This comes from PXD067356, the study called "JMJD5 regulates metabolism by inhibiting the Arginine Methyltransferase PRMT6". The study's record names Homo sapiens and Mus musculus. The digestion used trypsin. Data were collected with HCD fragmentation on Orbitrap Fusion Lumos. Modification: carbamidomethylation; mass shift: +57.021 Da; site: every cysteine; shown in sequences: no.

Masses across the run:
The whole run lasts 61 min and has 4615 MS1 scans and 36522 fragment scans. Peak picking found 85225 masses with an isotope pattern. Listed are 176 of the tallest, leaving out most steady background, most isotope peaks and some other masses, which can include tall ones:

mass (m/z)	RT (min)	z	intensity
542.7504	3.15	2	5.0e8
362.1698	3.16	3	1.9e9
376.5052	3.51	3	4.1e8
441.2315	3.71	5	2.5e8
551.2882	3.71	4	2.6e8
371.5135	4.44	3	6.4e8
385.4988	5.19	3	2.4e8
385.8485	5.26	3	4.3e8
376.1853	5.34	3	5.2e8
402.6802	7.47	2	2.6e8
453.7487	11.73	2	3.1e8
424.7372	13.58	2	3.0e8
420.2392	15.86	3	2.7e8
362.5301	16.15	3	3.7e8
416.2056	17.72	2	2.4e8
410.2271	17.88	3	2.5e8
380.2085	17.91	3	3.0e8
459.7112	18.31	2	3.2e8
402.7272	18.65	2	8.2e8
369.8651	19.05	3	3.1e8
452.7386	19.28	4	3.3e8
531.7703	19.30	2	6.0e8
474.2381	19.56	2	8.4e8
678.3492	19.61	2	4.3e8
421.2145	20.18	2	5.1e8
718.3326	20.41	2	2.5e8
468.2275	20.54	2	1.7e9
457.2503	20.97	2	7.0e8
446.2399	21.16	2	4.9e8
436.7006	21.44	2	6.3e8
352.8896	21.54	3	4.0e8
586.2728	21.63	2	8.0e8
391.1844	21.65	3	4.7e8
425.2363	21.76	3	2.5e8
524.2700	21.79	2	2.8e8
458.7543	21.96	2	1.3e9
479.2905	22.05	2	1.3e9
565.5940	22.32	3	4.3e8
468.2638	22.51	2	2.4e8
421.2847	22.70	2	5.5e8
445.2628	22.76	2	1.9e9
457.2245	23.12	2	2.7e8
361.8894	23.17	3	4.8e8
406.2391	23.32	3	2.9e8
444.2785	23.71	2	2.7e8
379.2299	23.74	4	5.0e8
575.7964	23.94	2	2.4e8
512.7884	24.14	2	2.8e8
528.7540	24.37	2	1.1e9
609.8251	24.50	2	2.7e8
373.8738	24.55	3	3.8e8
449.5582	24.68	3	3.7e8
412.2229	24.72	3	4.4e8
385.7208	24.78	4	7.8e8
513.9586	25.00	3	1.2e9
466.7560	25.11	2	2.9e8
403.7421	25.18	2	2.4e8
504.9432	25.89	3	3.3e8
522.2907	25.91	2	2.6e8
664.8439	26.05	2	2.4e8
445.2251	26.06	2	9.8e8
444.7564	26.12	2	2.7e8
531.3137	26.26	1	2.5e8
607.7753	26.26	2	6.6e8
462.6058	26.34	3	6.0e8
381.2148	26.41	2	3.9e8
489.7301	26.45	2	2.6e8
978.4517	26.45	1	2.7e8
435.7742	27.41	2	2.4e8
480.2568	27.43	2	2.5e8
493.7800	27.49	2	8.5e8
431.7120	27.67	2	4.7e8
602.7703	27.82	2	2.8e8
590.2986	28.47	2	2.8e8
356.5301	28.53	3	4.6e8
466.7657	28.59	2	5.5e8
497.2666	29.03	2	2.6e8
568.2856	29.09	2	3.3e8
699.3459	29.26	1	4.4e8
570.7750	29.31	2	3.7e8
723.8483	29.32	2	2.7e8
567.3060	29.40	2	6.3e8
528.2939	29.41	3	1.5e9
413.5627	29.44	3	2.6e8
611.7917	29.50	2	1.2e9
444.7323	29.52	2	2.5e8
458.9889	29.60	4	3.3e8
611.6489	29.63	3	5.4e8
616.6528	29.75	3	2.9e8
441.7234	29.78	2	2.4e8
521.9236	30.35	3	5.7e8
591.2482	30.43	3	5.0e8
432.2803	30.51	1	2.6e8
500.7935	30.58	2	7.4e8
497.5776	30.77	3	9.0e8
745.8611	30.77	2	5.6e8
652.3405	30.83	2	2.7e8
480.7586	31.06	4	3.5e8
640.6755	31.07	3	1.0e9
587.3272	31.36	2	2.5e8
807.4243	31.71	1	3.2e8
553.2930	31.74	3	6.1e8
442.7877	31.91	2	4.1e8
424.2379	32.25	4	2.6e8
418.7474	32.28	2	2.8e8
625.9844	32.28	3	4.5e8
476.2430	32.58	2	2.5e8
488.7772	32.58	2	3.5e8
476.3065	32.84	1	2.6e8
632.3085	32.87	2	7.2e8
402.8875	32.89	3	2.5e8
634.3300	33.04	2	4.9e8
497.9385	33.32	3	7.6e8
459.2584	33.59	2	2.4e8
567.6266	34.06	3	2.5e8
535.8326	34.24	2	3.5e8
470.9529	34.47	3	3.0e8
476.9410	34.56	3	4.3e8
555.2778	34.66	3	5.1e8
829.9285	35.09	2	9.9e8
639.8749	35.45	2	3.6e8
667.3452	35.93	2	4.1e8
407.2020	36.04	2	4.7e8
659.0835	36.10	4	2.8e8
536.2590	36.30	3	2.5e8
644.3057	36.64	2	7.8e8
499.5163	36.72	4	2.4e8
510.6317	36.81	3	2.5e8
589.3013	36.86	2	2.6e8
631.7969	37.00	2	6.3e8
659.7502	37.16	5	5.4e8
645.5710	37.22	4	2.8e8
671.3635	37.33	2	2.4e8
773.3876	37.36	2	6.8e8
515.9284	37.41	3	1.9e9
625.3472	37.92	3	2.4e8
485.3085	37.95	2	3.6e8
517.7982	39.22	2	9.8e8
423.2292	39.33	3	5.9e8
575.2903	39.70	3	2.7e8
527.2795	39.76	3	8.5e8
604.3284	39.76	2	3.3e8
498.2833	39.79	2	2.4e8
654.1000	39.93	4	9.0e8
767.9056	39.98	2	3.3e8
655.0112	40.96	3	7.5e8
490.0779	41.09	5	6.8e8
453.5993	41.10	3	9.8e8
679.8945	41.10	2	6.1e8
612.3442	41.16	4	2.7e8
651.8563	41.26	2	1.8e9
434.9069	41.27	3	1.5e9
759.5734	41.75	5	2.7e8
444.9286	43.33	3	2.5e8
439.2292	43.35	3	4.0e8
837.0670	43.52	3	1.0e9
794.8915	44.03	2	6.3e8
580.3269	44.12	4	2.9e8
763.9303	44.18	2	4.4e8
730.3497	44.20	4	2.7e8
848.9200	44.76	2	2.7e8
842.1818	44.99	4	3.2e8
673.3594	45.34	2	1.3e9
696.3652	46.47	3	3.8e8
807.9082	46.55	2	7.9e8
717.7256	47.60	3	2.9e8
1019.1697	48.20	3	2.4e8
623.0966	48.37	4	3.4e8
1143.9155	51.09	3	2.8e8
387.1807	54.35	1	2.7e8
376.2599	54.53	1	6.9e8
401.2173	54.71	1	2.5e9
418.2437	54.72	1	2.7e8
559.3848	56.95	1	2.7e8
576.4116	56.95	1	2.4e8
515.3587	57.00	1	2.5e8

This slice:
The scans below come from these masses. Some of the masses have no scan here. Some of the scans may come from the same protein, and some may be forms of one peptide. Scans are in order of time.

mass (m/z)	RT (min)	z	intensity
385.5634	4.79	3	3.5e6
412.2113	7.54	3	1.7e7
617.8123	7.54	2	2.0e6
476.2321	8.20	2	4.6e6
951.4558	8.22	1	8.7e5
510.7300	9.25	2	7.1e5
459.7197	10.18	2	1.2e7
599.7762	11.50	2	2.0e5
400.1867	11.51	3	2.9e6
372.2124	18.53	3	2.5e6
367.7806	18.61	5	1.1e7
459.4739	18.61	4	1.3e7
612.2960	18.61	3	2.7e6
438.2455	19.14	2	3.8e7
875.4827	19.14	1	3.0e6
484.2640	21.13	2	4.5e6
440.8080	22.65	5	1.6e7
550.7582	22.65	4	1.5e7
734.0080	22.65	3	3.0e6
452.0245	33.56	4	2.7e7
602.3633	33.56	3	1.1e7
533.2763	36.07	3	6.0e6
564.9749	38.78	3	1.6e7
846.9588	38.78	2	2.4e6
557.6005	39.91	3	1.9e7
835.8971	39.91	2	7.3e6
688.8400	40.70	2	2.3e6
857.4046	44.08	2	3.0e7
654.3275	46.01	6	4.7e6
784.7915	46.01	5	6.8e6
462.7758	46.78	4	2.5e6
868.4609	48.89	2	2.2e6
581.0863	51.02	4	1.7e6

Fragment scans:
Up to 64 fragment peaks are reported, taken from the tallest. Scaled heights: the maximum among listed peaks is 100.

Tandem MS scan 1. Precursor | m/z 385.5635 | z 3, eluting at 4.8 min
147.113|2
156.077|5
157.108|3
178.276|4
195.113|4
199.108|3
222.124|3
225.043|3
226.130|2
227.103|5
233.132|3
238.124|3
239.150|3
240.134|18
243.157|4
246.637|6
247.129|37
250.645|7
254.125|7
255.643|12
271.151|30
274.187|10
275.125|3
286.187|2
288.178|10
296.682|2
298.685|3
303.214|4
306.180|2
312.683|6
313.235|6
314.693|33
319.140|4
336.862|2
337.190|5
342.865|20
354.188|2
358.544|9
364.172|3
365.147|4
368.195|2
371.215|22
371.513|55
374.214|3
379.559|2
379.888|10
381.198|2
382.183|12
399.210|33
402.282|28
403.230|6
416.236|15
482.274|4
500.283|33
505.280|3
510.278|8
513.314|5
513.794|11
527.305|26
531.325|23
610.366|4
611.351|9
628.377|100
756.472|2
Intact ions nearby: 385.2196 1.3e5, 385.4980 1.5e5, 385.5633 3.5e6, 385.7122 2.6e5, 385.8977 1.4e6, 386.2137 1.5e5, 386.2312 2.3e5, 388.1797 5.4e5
First choice: RNQKPEVRK, 99%
From: Large ribosomal subunit protein eL24 (RPL24, P83731)
Fragment assignments:
  147.113 y1
  303.214 y2
  402.282 y3
  531.325 y4
  628.377 y5
  314.693 y5^2+
  756.472 y6
  271.151 b2
  399.210 b3
  527.305 b4
  312.683 b5^2+
  286.187 y2-17
  513.314 y4-18
  610.366 y5-18
  611.351 y5-17
  306.180 y5-17^2+
  254.125 b2-17
  381.198 b3-18
  382.183 b3-17
  510.278 b4-17
  255.643 b4-17^2+
  368.195 b6-18^2+
  243.157 a2
  371.215 a3
  379.559 parent-18^3+
  379.888 parent-17^3+
  199.108 internal-PE-28
  227.103 internal-PE
  482.274 internal-PEVR

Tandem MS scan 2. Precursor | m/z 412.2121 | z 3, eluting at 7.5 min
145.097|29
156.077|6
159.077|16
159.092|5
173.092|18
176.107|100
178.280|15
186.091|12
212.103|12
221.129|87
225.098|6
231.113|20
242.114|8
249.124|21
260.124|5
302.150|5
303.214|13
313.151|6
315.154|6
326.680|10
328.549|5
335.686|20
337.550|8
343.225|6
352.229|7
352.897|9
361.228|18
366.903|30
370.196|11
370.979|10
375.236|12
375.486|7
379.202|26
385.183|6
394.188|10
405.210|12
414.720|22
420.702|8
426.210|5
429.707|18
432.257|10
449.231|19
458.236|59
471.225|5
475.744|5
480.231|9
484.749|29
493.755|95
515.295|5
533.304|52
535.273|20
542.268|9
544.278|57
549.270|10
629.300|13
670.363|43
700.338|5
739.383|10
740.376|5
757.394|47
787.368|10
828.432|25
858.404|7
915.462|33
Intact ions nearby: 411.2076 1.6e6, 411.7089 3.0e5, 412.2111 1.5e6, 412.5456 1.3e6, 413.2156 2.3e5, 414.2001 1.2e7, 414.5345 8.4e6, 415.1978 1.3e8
First choice: FTASASHTERK, 99%
From: E3 SUMO-protein ligase ZNF451 (ZNF451, Q9Y4E5)
Fragment assignments:
  303.214 y2
  432.257 y3
  533.304 y4
  670.363 y5
  335.686 y5^2+
  757.394 y6
  379.202 y6^2+
  828.432 y7
  414.720 y7^2+
  915.462 y8
  458.236 y8^2+
  493.755 y9^2+
  544.278 y10^2+
  249.124 b2
  515.295 y4-18
  326.680 y5-18^2+
  739.383 y6-18
  370.196 y6-18^2+
  449.231 y8-18^2+
  484.749 y9-18^2+
  535.273 y10-18^2+
  231.113 b2-18
  302.150 b3-18
  221.129 a2
  145.097 internal-TA-28
  159.077 internal-AS
  173.092 internal-TA
  225.098 internal-SH
  242.114 internal-TAS-18
  260.124 internal-TAS

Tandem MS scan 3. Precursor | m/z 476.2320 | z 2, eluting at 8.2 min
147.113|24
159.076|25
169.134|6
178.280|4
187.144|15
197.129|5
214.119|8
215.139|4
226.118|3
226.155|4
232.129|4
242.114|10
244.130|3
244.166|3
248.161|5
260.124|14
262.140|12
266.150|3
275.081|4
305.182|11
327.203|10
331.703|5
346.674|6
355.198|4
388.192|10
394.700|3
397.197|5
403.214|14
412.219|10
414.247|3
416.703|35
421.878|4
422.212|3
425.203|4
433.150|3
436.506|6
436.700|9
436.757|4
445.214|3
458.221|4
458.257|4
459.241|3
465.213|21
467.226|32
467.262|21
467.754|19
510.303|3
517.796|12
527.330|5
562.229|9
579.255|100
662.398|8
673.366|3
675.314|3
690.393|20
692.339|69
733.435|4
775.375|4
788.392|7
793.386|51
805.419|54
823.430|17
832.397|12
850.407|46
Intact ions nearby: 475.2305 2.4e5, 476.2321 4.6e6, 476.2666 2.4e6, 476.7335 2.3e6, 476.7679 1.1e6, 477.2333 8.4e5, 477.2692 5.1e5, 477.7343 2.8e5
First choice: TGTINCGTK, 99%
From: E3 SUMO-protein ligase ZNF451 (ZNF451, Q9Y4E5)
Fragment assignments:
  147.113 y1
  248.161 y2
  305.182 y3
  465.213 y4
  579.255 y5
  692.339 y6
  346.674 y6^2+
  793.386 y7
  397.197 y7^2+
  850.407 y8
  159.076 b2
  260.124 b3
  562.229 y5-17
  675.314 y6-17
  775.375 y7-18
  388.192 y7-18^2+
  832.397 y8-18
  416.703 y8-18^2+
  242.114 b3-18
  355.198 b4-18
  232.129 a3
  467.226 parent-18^2+
  187.144 internal-TI-28
  197.129 internal-TI-18
  215.139 internal-TI
  275.081 internal-NC
  433.150 internal-NCGT

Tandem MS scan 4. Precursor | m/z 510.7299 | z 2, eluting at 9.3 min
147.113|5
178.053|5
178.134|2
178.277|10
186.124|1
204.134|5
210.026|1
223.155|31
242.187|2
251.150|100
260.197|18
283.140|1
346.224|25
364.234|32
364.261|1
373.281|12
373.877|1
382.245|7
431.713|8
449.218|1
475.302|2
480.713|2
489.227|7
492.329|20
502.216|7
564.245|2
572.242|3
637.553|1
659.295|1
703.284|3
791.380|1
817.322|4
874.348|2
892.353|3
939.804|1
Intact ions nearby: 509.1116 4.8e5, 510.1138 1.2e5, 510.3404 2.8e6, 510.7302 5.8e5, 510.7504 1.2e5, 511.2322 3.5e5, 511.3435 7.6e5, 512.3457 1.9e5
First choice: [+43.0058]-DAARDMNGK, 40%
From: RNA-binding motif protein, X chromosome (RBMX, P38159) (or a close relative), if the peptide is right
Fragment assignments:
  147.113 y1
  204.134 y2
  449.218 y4
  564.245 y5
  791.380 y7
  431.713 y8^2+
  572.242 b5
  703.284 b6
  817.322 b7
  874.348 b8
  186.124 y2-18
  502.216 parent-17^2+

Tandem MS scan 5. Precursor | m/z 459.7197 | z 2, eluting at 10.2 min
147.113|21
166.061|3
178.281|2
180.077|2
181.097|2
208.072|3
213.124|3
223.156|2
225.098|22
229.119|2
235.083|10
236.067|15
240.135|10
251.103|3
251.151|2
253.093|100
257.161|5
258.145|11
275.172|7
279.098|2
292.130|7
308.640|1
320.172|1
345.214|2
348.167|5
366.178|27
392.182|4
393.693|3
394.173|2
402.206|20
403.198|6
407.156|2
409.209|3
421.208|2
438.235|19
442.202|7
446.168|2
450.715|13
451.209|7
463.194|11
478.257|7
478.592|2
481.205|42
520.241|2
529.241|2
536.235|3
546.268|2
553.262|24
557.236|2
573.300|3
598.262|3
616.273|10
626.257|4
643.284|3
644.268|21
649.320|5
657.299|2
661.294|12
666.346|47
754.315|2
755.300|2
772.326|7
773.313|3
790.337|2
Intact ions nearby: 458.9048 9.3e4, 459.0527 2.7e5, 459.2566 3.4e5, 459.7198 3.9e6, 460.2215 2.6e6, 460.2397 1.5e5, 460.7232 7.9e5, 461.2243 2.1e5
First choice: DHIDYQK, 99%
From: E3 SUMO-protein ligase ZNF451 (ZNF451, Q9Y4E5)
Fragment assignments:
  147.113 y1
  275.172 y2
  438.235 y3
  553.262 y4
  666.346 y5
  402.206 y6^2+
  253.093 b2
  366.178 b3
  481.205 b4
  644.268 b5
  772.326 b6
  257.161 y2-18
  258.145 y2-17
  421.208 y3-17
  536.235 y4-17
  649.320 y5-17
  393.693 y6-17^2+
  235.083 b2-18
  348.167 b3-18
  463.194 b4-18
  626.257 b5-18
  754.315 b6-18
  755.300 b6-17
  225.098 a2
  616.273 a5
  450.715 parent-18^2+
  451.209 parent-17^2+
  223.156 internal-HI-28
  229.119 internal-ID
  251.103 internal-DY-28
  251.151 internal-HI
  279.098 internal-DY
  292.130 internal-YQ
  392.182 internal-IDY
  407.156 internal-DYQ
  520.241 internal-IDYQ
  529.241 internal-HIDY

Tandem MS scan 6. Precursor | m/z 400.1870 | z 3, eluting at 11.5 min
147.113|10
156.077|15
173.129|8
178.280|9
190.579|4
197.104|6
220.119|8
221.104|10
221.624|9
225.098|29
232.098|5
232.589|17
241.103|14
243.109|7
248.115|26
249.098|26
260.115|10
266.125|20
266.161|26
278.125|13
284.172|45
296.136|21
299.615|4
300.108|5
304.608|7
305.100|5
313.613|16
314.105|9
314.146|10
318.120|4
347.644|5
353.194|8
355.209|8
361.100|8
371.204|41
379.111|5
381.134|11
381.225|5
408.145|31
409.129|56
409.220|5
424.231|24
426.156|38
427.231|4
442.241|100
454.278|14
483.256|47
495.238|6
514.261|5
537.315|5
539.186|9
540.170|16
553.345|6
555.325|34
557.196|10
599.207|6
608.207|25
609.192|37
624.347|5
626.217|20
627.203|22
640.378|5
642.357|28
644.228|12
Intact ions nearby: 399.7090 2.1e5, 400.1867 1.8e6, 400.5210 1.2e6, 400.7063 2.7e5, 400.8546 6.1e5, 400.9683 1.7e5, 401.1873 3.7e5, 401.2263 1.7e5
First choice: QHCMSLASHK, 99%
From: E3 SUMO-protein ligase ZNF451 (ZNF451, Q9Y4E5)
Fragment assignments:
  147.113 y1
  284.172 y2
  371.204 y3
  442.241 y4
  221.624 y4^2+
  555.325 y5
  642.357 y6
  266.125 b2
  426.156 b3
  557.196 b4
  644.228 b5
  266.161 y2-18
  353.194 y3-18
  424.231 y4-18
  537.315 y5-18
  624.347 y6-18
  248.115 b2-18
  249.098 b2-17
  408.145 b3-18
  409.129 b3-17
  539.186 b4-18
  540.170 b4-17
  626.217 b5-18
  627.203 b5-17
  313.613 b5-18^2+
  314.105 b5-17^2+
  197.104 internal-SH-28
  225.098 internal-SH
  278.125 internal-ASH-18
  296.136 internal-ASH
  361.100 internal-CMS-18
  379.111 internal-CMS
  409.220 internal-LASH

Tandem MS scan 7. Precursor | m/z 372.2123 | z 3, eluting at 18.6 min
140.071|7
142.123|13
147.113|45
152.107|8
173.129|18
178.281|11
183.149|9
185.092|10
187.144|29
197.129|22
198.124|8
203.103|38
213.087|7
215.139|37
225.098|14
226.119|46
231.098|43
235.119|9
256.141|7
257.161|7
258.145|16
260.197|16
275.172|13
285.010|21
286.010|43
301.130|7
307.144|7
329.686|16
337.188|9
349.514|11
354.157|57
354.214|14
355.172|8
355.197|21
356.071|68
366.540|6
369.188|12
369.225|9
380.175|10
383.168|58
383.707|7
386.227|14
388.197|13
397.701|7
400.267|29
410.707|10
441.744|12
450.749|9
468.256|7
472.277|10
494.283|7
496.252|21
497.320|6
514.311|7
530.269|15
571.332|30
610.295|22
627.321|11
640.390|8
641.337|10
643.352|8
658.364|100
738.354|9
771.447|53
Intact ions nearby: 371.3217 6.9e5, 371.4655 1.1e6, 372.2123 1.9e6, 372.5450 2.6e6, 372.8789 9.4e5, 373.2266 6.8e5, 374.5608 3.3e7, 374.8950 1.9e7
First choice: LTELSGNPRK, 99%
From: General transcription factor IIH subunit 2-like protein (GTF2H2C, Q6P1K8) (or a close relative)
Fragment assignments:
  147.113 y1
  400.267 y3
  514.311 y4
  571.332 y5
  658.364 y6
  329.686 y6^2+
  771.447 y7
  386.227 y7^2+
  450.749 y8^2+
  215.139 b2
  641.337 y6-17
  441.744 y8-18^2+
  197.129 b2-18
  187.144 a2
  366.540 parent-17^3+
  258.145 internal-LSG

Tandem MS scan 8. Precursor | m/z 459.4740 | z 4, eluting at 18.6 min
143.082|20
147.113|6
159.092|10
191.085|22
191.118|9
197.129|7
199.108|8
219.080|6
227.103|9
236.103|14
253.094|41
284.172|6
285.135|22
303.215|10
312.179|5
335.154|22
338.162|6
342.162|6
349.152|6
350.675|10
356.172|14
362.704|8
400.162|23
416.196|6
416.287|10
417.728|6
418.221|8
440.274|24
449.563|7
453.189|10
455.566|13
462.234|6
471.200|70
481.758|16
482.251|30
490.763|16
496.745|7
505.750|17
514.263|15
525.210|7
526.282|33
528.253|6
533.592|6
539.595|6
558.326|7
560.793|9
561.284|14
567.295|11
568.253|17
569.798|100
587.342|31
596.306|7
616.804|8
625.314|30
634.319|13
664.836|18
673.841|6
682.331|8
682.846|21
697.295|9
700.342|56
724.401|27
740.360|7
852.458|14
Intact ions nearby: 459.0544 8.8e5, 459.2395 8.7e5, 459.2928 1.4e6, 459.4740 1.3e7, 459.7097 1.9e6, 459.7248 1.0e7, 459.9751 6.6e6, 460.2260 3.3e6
First choice: AFHDPESAQQHFHRK, 99%
From: E3 SUMO-protein ligase ZNF451 (ZNF451, Q9Y4E5)
Fragment assignments:
  147.113 y1
  303.215 y2
  440.274 y3
  587.342 y4
  724.401 y5
  362.704 y5^2+
  852.458 y6
  490.763 y7^2+
  526.282 y8^2+
  569.798 y9^2+
  634.319 y10^2+
  682.846 y11^2+
  455.566 y11^3+
  740.360 y12^2+
  539.595 y13^3+
  356.172 b3
  471.200 b4
  236.103 b4^2+
  568.253 b5
  697.295 b6
  349.152 b6^2+
  418.221 y6-17^2+
  482.251 y7-17^2+
  560.793 y9-18^2+
  561.284 y9-17^2+
  625.314 y10-18^2+
  673.841 y11-18^2+
  338.162 b3-18
  453.189 b4-18
  191.118 a2
  199.108 internal-PE-28
  227.103 internal-PE
  253.094 internal-HD
  285.135 internal-FH
  400.162 internal-FHD

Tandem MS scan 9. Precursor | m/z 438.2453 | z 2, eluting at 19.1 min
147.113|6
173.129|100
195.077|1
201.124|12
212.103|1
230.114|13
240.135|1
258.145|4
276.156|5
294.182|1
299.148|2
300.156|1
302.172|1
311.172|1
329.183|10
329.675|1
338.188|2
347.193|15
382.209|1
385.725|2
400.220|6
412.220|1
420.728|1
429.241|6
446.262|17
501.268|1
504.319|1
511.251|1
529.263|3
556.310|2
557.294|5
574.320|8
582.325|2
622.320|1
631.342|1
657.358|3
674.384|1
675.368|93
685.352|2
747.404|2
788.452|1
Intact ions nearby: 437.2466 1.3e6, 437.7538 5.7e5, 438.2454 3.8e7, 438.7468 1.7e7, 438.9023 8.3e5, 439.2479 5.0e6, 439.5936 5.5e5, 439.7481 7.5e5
First choice: SITQVAEK, 99%
From: E3 SUMO-protein ligase ZNF451 (ZNF451, Q9Y4E5)
Fragment assignments:
  147.113 y1
  276.156 y2
  347.193 y3
  446.262 y4
  574.320 y5
  675.368 y6
  338.188 y6^2+
  788.452 y7
  201.124 b2
  302.172 b3
  258.145 y2-18
  329.183 y3-18
  556.310 y5-18
  557.294 y5-17
  657.358 y6-18
  329.675 y6-17^2+
  385.725 y7-18^2+
  412.220 b4-18
  582.325 b6-18
  173.129 a2
  429.241 parent-18^2+
  212.103 internal-TQ-18
  230.114 internal-TQ
  300.156 internal-VAE
  400.220 internal-TQVA

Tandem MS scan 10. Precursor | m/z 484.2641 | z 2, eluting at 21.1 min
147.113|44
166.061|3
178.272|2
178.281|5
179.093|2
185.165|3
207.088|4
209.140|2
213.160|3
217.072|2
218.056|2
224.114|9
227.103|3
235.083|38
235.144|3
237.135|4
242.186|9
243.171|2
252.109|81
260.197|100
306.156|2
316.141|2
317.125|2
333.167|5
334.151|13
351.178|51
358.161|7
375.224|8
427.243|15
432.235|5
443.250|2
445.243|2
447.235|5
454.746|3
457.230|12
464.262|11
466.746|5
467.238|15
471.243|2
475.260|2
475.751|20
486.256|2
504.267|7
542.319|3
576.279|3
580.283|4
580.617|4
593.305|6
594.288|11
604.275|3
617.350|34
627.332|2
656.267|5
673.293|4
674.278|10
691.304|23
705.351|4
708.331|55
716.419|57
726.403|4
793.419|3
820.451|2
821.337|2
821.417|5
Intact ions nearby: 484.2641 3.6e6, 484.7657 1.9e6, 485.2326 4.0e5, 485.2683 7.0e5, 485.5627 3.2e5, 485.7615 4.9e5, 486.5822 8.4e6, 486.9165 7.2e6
First choice: NHVIEDIK, 99%
From: DEP domain-containing protein 1A (DEPDC1, Q5TB30) (or a close relative)
Fragment assignments:
  147.113 y1
  260.197 y2
  375.224 y3
  504.267 y4
  617.350 y5
  716.419 y6
  427.243 y7^2+
  252.109 b2
  351.178 b3
  464.262 b4
  593.305 b5
  708.331 b6
  821.417 b7
  242.186 y2-18
  243.171 y2-17
  486.256 y4-18
  235.083 b2-17
  333.167 b3-18
  334.151 b3-17
  447.235 b4-17
  576.279 b5-17
  691.304 b6-17
  224.114 a2
  793.419 a7
  475.260 parent-18^2+
  475.751 parent-17^2+
  185.165 internal-VI-28
  209.140 internal-HV-28
  213.160 internal-VI
  237.135 internal-HV
  358.161 internal-IED
  457.230 internal-VIED
  471.243 internal-IEDI

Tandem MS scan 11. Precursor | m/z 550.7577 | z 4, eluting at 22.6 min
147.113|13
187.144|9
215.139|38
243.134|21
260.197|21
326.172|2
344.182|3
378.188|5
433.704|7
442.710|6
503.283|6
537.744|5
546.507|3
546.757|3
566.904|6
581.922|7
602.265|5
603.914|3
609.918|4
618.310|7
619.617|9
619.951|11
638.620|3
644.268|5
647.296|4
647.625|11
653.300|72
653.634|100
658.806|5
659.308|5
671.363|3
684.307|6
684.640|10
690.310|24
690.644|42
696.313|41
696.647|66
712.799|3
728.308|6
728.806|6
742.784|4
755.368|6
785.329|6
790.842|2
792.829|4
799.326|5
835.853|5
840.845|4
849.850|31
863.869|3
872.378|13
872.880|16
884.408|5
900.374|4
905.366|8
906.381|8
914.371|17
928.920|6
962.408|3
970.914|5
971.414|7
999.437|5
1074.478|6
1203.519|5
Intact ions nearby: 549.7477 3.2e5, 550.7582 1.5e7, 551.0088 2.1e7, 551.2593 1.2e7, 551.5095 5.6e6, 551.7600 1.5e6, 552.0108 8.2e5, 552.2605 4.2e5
First choice: IETLYRHCQDEHDNEIK, 99%
From: E3 SUMO-protein ligase ZNF451 (ZNF451, Q9Y4E5)
Fragment assignments:
  147.113 y1
  260.197 y2
  503.283 y4
  618.310 y5
  755.368 y6
  378.188 y6^2+
  884.408 y7
  442.710 y7^2+
  999.437 y8
  644.268 y10^2+
  712.799 y11^2+
  790.842 y12^2+
  872.378 y13^2+
  581.922 y13^3+
  928.920 y14^2+
  619.617 y14^3+
  653.300 y15^3+
  696.313 y16^3+
  243.134 b2
  344.182 b3
  658.806 b10^2+
  970.914 b15^2+
  433.704 y7-18^2+
  863.869 y13-17^2+
  326.172 b3-18
  962.408 b15-17^2+
  215.139 a2
  546.507 parent-17^4+
  546.757 parent-17^4+ isotope
  619.951 y14^3+ isotope
  653.634 y15^3+ isotope
  659.308 b10^2+ isotope
  696.647 y16^3+ isotope
  872.880 y13^2+ isotope
  971.414 b15^2+ isotope

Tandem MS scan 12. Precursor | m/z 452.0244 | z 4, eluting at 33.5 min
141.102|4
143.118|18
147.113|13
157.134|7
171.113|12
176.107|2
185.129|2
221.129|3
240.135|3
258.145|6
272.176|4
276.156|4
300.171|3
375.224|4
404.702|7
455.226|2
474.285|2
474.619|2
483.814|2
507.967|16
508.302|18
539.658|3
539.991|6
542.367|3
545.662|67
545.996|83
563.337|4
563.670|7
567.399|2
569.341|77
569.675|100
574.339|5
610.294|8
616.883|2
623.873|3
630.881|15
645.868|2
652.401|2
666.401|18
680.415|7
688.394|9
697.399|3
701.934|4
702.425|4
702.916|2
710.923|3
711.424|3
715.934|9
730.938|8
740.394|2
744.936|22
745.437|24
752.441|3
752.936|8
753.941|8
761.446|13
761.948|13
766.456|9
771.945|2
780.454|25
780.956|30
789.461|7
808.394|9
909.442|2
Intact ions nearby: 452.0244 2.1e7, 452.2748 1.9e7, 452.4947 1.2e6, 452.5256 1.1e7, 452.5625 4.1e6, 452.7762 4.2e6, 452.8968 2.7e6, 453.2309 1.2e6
First choice: VALTLARLARHVEVEK, 98%
From: E3 SUMO-protein ligase ZNF451 (ZNF451, Q9Y4E5)
Fragment assignments:
  147.113 y1
  276.156 y2
  375.224 y3
  740.394 y6
  710.923 y12^2+
  474.285 y12^3+
  761.446 y13^2+
  507.967 y13^3+
  545.662 y14^3+
  569.341 y15^3+
  171.113 b2
  715.934 b13^2+
  258.145 y2-18
  645.868 y11-17^2+
  752.441 y13-18^2+
  752.936 y13-17^2+
  143.118 a2
  474.619 y12^3+ isotope
  508.302 y13^3+ isotope
  545.996 y14^3+ isotope
  569.675 y15^3+ isotope
  711.424 y12^2+ isotope
  761.948 y13^2+ isotope

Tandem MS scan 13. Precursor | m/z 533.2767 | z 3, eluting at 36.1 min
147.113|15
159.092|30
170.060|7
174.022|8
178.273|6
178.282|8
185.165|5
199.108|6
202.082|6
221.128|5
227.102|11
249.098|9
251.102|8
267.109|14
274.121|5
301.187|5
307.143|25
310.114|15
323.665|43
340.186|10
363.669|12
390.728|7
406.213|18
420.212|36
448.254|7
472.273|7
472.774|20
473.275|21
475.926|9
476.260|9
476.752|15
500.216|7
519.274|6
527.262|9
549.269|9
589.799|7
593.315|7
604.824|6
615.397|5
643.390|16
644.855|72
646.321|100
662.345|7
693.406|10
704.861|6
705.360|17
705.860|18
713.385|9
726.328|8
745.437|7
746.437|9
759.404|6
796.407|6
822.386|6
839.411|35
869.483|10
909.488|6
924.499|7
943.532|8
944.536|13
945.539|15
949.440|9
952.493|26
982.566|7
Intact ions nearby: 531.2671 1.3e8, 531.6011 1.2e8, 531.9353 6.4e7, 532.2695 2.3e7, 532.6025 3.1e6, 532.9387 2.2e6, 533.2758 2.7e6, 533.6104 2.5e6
First choice: [+43.0058]-EHPRYLIPELCK, 80%
From: Methylthioribulose-1-phosphate dehydratase (APIP, Q96GX9), if the peptide is right
Fragment assignments:
  147.113 y1
  307.143 y2
  549.269 y4
  646.321 y5
  323.665 y5^2+
  759.404 y6
  644.855 y10^2+
  713.385 y11^2+
  475.926 y11^3+
  310.114 b2
  726.328 b5
  363.669 b5^2+
  839.411 b6
  420.212 b6^2+
  952.493 b7
  476.752 b7^2+
  589.799 b9^2+
  822.386 b6-17
  924.499 a7
  199.108 internal-PE-28
  227.102 internal-PE
  274.121 internal-LC
  340.186 internal-IPE
  500.216 internal-PELC
  643.390 internal-PRYLI
  476.260 y11^3+ isotope

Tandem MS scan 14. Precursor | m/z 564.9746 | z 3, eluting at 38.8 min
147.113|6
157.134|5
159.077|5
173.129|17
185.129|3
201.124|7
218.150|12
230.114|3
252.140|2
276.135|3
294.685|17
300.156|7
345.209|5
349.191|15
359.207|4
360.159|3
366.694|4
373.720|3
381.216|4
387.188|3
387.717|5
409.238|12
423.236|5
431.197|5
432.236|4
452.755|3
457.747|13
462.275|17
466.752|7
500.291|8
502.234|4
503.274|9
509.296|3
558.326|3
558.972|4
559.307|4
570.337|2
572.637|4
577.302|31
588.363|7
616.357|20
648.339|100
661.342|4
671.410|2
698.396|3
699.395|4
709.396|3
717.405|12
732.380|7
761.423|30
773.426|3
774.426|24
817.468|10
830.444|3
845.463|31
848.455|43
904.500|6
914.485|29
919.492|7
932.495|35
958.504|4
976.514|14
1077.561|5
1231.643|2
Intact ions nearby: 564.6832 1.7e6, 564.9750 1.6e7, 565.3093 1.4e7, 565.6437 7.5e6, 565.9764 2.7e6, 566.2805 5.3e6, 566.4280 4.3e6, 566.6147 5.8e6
First choice: FQRAITGASLADIMAK, 99%
From: Large ribosomal subunit protein eL24 (RPL24, P83731)
Fragment assignments:
  147.113 y1
  218.150 y2
  349.191 y3
  462.275 y4
  577.302 y5
  648.339 y6
  761.423 y7
  381.216 y7^2+
  848.455 y8
  919.492 y9
  976.514 y10
  1077.561 y11
  709.396 y14^2+
  773.426 y15^2+
  276.135 b2
  432.236 b3
  503.274 b4
  252.140 b4^2+
  616.357 b5
  717.405 b6
  359.207 b6^2+
  774.426 b7
  387.717 b7^2+
  845.463 b8
  423.236 b8^2+
  932.495 b9
  466.752 b9^2+
  1231.643 b12
  201.124 y2-17
  830.444 y8-18
  958.504 y10-18
  699.395 b6-18
  914.485 b9-18
  457.747 b9-18^2+
  588.363 a5
  817.468 a8
  904.500 a9
  558.972 parent-18^3+
  157.134 internal-AI-28
  159.077 internal-TG
  185.129 internal-AI
  230.114 internal-TGA
  300.156 internal-LAD
  360.159 internal-DIM
  387.188 internal-SLAD
  431.197 internal-ADIM
  559.307 parent-18^3+ isotope

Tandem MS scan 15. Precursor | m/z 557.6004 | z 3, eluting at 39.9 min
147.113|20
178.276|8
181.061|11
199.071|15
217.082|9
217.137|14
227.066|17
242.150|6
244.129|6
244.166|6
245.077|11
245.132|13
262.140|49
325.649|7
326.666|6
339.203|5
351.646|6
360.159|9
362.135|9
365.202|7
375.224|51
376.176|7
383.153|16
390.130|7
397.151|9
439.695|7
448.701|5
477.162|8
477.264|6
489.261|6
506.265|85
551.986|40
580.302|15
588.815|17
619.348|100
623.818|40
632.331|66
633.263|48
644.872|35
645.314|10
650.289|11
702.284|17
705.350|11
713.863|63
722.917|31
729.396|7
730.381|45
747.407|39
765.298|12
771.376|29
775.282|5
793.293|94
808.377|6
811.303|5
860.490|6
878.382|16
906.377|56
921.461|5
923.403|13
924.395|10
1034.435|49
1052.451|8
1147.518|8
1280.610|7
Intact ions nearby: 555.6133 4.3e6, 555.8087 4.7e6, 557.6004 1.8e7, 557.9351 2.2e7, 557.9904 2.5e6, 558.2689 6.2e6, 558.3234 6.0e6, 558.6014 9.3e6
First choice: EDYSRCLQIMLDK, 99%
From: E3 SUMO-protein ligase ZNF451 (ZNF451, Q9Y4E5)
Fragment assignments:
  147.113 y1
  262.140 y2
  375.224 y3
  506.265 y4
  619.348 y5
  747.407 y6
  860.490 y7
  588.815 y9^2+
  632.331 y10^2+
  713.863 y11^2+
  771.376 y12^2+
  245.077 b2
  811.303 b6
  924.395 b7
  1052.451 b8
  244.129 y2-18
  729.396 y6-18
  730.381 y6-17
  365.202 y6-18^2+
  580.302 y9-17^2+
  623.818 y10-17^2+
  705.350 y11-17^2+
  227.066 b2-18
  390.130 b3-18
  477.162 b4-18
  633.263 b5-18
  793.293 b6-18
  397.151 b6-18^2+
  906.377 b7-18
  1034.435 b8-18
  1147.518 b9-18
  217.082 a2
  217.137 internal-IM-28
  242.150 internal-LQ
  245.132 internal-IM
  360.159 internal-MLD

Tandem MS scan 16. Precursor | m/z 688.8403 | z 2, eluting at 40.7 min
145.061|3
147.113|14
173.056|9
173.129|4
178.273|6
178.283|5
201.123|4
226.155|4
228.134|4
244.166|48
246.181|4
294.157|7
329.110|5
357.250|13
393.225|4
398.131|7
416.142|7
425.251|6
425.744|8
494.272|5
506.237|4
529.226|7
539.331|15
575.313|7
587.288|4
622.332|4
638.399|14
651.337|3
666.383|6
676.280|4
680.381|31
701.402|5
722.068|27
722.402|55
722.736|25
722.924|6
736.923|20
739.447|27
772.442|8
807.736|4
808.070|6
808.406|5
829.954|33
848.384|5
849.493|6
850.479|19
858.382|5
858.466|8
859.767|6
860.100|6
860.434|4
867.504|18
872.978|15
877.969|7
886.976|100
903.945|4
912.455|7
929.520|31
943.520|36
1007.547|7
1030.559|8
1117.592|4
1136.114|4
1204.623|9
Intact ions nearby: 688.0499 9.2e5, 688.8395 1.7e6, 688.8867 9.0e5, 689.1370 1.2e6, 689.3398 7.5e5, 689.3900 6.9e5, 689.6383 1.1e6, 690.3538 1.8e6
First choice: [+43.0058]-ESSSLECIAIPK, 90%
From: E3 SUMO-protein ligase ZNF451 (ZNF451, Q9Y4E5)
Fragment assignments:
  147.113 y1
  244.166 y2
  357.250 y3
  701.402 y6
  943.520 y8
  1030.559 y9
  1117.592 y10
  1204.623 y11
  173.056 b1
  676.280 b6
  226.155 y2-18
  329.110 b3-18
  416.142 b4-18
  529.226 b5-18
  145.061 a1

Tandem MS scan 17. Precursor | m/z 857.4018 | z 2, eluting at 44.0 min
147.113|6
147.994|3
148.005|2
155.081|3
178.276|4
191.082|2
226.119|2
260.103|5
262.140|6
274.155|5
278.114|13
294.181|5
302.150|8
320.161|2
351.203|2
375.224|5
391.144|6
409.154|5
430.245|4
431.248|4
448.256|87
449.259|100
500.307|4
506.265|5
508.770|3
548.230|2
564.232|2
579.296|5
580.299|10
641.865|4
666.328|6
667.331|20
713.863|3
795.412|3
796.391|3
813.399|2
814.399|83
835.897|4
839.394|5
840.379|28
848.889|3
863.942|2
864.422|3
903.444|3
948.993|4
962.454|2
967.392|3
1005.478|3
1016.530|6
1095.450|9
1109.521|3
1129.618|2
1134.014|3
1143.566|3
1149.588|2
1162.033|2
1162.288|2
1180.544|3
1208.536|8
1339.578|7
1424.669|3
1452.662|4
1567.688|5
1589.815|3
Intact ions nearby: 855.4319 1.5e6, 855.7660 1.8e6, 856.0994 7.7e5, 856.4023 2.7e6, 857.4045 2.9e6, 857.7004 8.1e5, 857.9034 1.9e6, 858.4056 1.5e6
First choice: [+43.0058]-EDYSRCLQIMLDK, 35%
From: E3 SUMO-protein ligase ZNF451 (ZNF451, Q9Y4E5), if the peptide is right
Fragment assignments:
  147.113 y1
  262.140 y2
  375.224 y3
  506.265 y4
  713.863 y11^2+
  967.392 b7
  1095.450 b8
  548.230 b8^2+
  1208.536 b9
  1339.578 b10
  1452.662 b11
  1567.688 b12
  580.299 y9-17^2+
  1180.544 a9
  1424.669 a11
  848.889 parent-17^2+

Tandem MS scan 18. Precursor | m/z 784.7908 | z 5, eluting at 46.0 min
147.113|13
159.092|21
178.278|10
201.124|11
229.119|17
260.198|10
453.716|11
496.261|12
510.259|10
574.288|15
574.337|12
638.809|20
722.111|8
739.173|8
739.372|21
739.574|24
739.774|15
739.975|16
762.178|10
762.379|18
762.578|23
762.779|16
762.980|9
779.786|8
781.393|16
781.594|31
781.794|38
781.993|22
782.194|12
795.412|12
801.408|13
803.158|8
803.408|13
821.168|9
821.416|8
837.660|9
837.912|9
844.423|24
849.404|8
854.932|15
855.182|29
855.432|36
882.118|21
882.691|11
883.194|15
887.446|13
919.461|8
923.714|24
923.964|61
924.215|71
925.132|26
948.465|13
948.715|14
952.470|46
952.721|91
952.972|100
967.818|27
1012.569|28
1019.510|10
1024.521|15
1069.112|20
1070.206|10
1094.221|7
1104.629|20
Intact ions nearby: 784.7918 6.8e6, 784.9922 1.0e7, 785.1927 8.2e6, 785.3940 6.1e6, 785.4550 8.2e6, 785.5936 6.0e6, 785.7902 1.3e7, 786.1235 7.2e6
First choice: IDFQHAHGLQELEFIRGHSDTEAARLCVDQWLK, 90%
From: E3 SUMO-protein ligase ZNF451 (ZNF451, Q9Y4E5)
Fragment assignments:
  147.113 y1
  260.198 y2
  574.337 y4
  948.465 y7
  795.412 y13^2+
  801.408 y20^3+
  844.423 y21^3+
  882.118 y22^3+
  925.132 y23^3+
  967.818 y24^3+
  1024.521 y26^3+
  1070.206 y27^3+
  739.173 y31^5+
  762.178 y32^5+
  229.119 b2
  849.404 b7
  453.716 b8^2+
  1019.510 b9
  510.259 b9^2+
  574.288 b10^2+
  638.809 b11^2+
  739.372 b19^3+
  201.124 a2
  781.393 parent-17^5+
  159.092 imm(W)
  762.379 y32^5+ isotope
  762.578 y32^5+ 2nd isotope
  762.779 y32^5+ 3rd isotope
  781.594 parent-17^5+ isotope
  781.794 parent-17^5+ 2nd isotope
  781.993 parent-17^5+ 3rd isotope

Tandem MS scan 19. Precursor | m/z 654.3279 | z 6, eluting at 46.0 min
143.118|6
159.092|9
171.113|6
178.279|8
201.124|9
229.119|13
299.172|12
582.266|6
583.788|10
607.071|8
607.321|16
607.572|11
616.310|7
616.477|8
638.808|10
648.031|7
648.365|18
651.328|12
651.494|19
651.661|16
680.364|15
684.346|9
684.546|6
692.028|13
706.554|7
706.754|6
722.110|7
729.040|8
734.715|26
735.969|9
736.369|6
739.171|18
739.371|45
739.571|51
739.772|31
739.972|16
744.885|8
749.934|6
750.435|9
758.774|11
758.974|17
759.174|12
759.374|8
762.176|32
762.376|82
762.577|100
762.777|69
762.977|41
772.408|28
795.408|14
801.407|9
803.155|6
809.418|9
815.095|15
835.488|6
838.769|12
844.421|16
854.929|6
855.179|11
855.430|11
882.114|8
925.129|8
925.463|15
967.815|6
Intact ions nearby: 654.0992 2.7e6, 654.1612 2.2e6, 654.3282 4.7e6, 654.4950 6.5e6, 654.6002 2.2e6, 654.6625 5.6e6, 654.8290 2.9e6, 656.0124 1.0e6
First choice: IDFQHAHGLQELEFIRGHSDTEAARLCVDQWLK with an M+1 precursor, 90%
From: E3 SUMO-protein ligase ZNF451 (ZNF451, Q9Y4E5)
Fragment assignments:
  680.364 y11^2+
  744.885 y12^2+
  795.408 y13^2+
  801.407 y20^3+
  844.421 y21^3+
  882.114 y22^3+
  925.129 y23^3+
  967.815 y24^3+
  229.119 b2
  638.808 b11^2+
  739.371 b19^3+
  736.369 y12-17^2+
  201.124 a2
  651.328 parent-17^6+
  159.092 imm(W)
  651.494 parent-17^6+ isotope
  651.661 parent-17^6+ 2nd isotope
  925.463 y23^3+ isotope

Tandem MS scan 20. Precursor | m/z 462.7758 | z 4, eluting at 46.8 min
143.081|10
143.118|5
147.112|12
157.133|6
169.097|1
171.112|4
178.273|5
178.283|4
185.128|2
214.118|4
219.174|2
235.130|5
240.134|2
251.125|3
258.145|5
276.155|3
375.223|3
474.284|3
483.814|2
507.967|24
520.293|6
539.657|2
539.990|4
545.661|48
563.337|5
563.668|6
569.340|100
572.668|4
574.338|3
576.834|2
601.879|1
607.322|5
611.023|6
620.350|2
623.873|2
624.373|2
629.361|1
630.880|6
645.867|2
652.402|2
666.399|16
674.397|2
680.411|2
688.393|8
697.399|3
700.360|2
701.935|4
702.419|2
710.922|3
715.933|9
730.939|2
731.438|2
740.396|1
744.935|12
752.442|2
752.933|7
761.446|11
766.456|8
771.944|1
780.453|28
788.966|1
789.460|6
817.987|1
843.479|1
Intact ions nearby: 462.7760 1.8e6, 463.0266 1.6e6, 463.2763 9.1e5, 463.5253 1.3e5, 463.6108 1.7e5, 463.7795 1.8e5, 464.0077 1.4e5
Against scan 12, the neutral mass is about 43.01 Da heavier. Recurring here: scan 12's y3, y6, y12^2+, y12^3+, y13^2+, y13^3+, y14^3+ and y15^3+. Shifted by that mass: scan 12's b2 to 214.118.
First choice: [+43.0058]-VALTLARLARHVEVEK, 85%
From: E3 SUMO-protein ligase ZNF451 (ZNF451, Q9Y4E5)
Fragment assignments:
  147.112 y1
  276.155 y2
  375.223 y3
  740.396 y6
  710.922 y12^2+
  474.284 y12^3+
  761.446 y13^2+
  507.967 y13^3+
  817.987 y14^2+
  545.661 y14^3+
  569.340 y15^3+
  143.081 b1
  214.118 b2
  258.145 y2-18
  645.867 y11-17^2+
  752.442 y13-18^2+
  752.933 y13-17^2+
  157.133 internal-AL-28
  185.128 internal-AL

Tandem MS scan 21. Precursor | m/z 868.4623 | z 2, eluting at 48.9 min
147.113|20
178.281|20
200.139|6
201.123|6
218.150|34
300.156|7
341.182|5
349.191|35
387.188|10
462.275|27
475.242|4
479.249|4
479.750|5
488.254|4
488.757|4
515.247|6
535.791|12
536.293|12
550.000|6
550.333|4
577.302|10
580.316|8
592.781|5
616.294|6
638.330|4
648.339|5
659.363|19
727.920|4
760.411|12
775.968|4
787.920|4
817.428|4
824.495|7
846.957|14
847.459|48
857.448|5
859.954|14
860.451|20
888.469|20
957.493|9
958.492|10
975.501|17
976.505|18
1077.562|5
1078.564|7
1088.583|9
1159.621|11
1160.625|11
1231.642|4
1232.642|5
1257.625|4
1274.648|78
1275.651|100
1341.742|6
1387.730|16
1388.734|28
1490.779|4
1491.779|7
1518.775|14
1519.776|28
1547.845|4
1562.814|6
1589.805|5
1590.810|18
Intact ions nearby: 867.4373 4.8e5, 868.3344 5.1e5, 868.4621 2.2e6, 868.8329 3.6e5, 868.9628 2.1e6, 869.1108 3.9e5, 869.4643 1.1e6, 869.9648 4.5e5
Compared with scan 14, this peptide measures about 43.01 Da heavier. The peaks in common include that scan's y1, y2, y3, y4, y5, y6, y10 and y11. Shifted by that mass: that scan's b3 to 475.242, b5 to 659.363, b6 to 760.411, b7 to 817.428, b8 to 888.469.
First choice: [+43.0058]-FQRAITGASLADIMAK, 50%
From: Large ribosomal subunit protein eL24 (RPL24, P83731), if the peptide is right
Fragment assignments:
  147.113 y1
  218.150 y2
  349.191 y3
  462.275 y4
  577.302 y5
  648.339 y6
  976.505 y10
  488.757 y10^2+
  1077.562 y11
  475.242 b3
  659.363 b5
  760.411 b6
  817.428 b7
  888.469 b8
  975.501 b9
  488.254 b9^2+
  1088.583 b10
  1159.621 b11
  580.316 b11^2+
  1274.648 b12
  1387.730 b13
  1518.775 b14
  1589.805 b15
  200.139 y2-18
  201.123 y2-17
  957.493 b9-18
  479.249 b9-18^2+
  535.791 b10-18^2+
  1257.625 b12-17
  1490.779 a14
  859.954 parent-17^2+
  300.156 internal-LAD
  387.188 internal-SLAD
  479.750 b9-18^2+ isotope
  536.293 b10-18^2+ isotope
  860.451 parent-17^2+ isotope
  958.492 b9-18 isotope
  1160.625 b11 isotope
  1275.651 b12 isotope

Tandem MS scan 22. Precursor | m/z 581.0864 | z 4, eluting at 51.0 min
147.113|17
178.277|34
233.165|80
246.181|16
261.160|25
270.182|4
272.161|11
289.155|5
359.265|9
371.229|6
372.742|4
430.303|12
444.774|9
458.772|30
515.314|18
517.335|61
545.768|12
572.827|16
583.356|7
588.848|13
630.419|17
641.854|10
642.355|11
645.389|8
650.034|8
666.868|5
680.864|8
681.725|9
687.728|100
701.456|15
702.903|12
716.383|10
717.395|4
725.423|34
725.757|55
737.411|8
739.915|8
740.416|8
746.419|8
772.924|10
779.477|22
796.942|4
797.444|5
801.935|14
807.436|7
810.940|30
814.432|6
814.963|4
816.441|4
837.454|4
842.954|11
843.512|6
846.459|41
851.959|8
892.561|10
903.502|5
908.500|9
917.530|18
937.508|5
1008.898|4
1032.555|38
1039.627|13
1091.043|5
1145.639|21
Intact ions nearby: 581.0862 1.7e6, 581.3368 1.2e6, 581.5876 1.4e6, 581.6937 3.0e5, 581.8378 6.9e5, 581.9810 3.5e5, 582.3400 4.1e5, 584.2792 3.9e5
First choice: FLLERIAPVHIDSEAISALVK, 99%
From: Sister chromatid cohesion protein PDS5 homolog A (PDS5A, Q29RF7)
Fragment assignments:
  147.113 y1
  246.181 y2
  359.265 y3
  430.303 y4
  517.335 y5
  630.419 y6
  701.456 y7
  917.530 y9
  1032.555 y10
  1145.639 y11
  641.854 y12^2+
  739.915 y14^2+
  650.034 y18^3+
  687.728 y19^3+
  725.423 y20^3+
  261.160 b2
  843.512 b7
  1039.627 b9
  588.848 b10^2+
  645.389 b11^2+
  702.903 b12^2+
  746.419 b13^2+
  810.940 b14^2+
  846.459 b15^2+
  642.355 b5-17
  737.411 b13-18^2+
  801.935 b14-18^2+
  837.454 b15-18^2+
  937.508 b17-18^2+
  233.165 a2
  272.161 internal-AIS
  371.229 internal-SALV
  725.757 y20^3+ isotope
  740.416 y14^2+ isotope

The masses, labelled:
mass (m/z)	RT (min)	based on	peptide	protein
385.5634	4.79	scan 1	RNQKPEVRK	RPL24
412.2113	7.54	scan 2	FTASASHTERK	ZNF451
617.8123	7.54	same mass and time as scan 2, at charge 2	FTASASHTERK	ZNF451
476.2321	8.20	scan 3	TGTINCGTK	ZNF451
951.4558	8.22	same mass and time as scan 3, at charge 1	TGTINCGTK	ZNF451
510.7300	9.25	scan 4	[+43.0058]-DAARDMNGK (only a guess)	RBMX (or a close relative), if the peptide is right
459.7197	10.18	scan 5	DHIDYQK	ZNF451
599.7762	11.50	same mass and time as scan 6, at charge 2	QHCMSLASHK	ZNF451
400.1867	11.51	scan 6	QHCMSLASHK	ZNF451
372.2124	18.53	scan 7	LTELSGNPRK	GTF2H2C (or a close relative)
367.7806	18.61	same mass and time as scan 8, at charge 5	AFHDPESAQQHFHRK	ZNF451
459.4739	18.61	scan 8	AFHDPESAQQHFHRK	ZNF451
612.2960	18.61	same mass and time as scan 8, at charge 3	AFHDPESAQQHFHRK	ZNF451
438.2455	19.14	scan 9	SITQVAEK	ZNF451
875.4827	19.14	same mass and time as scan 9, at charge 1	SITQVAEK	ZNF451
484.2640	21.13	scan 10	NHVIEDIK	DEPDC1 (or a close relative)
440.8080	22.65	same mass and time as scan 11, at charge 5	IETLYRHCQDEHDNEIK	ZNF451
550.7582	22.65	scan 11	IETLYRHCQDEHDNEIK	ZNF451
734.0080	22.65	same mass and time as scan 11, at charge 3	IETLYRHCQDEHDNEIK	ZNF451
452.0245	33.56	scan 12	VALTLARLARHVEVEK	ZNF451
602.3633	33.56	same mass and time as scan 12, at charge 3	VALTLARLARHVEVEK	ZNF451
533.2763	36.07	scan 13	[+43.0058]-EHPRYLIPELCK (uncertain)	APIP, if the peptide is right
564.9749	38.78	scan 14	FQRAITGASLADIMAK	RPL24
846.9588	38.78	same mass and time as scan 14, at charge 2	FQRAITGASLADIMAK	RPL24
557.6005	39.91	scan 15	EDYSRCLQIMLDK	ZNF451
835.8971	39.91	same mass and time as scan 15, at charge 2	EDYSRCLQIMLDK	ZNF451
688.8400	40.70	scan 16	[+43.0058]-ESSSLECIAIPK	ZNF451
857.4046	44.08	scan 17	[+43.0058]-EDYSRCLQIMLDK (only a guess)	ZNF451, if the peptide is right
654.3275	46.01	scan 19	IDFQHAHGLQELEFIRGHSDTEAARLCVDQWLK with an M+1 precursor	ZNF451
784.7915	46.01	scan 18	IDFQHAHGLQELEFIRGHSDTEAARLCVDQWLK	ZNF451
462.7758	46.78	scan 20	[+43.0058]-VALTLARLARHVEVEK	ZNF451
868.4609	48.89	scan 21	[+43.0058]-FQRAITGASLADIMAK (uncertain)	RPL24, if the peptide is right
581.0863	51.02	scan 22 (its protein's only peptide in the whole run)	FLLERIAPVHIDSEAISALVK	PDS5A (rests on one peptide)

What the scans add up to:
- Scans 1 and 14: 2 peptides of Large ribosomal subunit protein eL24 (RPL24, P83731). These scans cover residues 78-102 of its 157 residues. Scan 21 may belong here too.
- Scans 2, 3, 5, 6, 8, 9, 11, 12, 15, 16, 18, 19 and 20: 11 peptides of E3 SUMO-protein ligase ZNF451 (ZNF451, Q9Y4E5). These scans cover residues 69-75, 78-93, 107-139, 145-153, 350-357, 435-446, 623-632, 648-664, 736-748, 797-811 and 833-843 of its 1061 residues. Scan 17 may belong here too.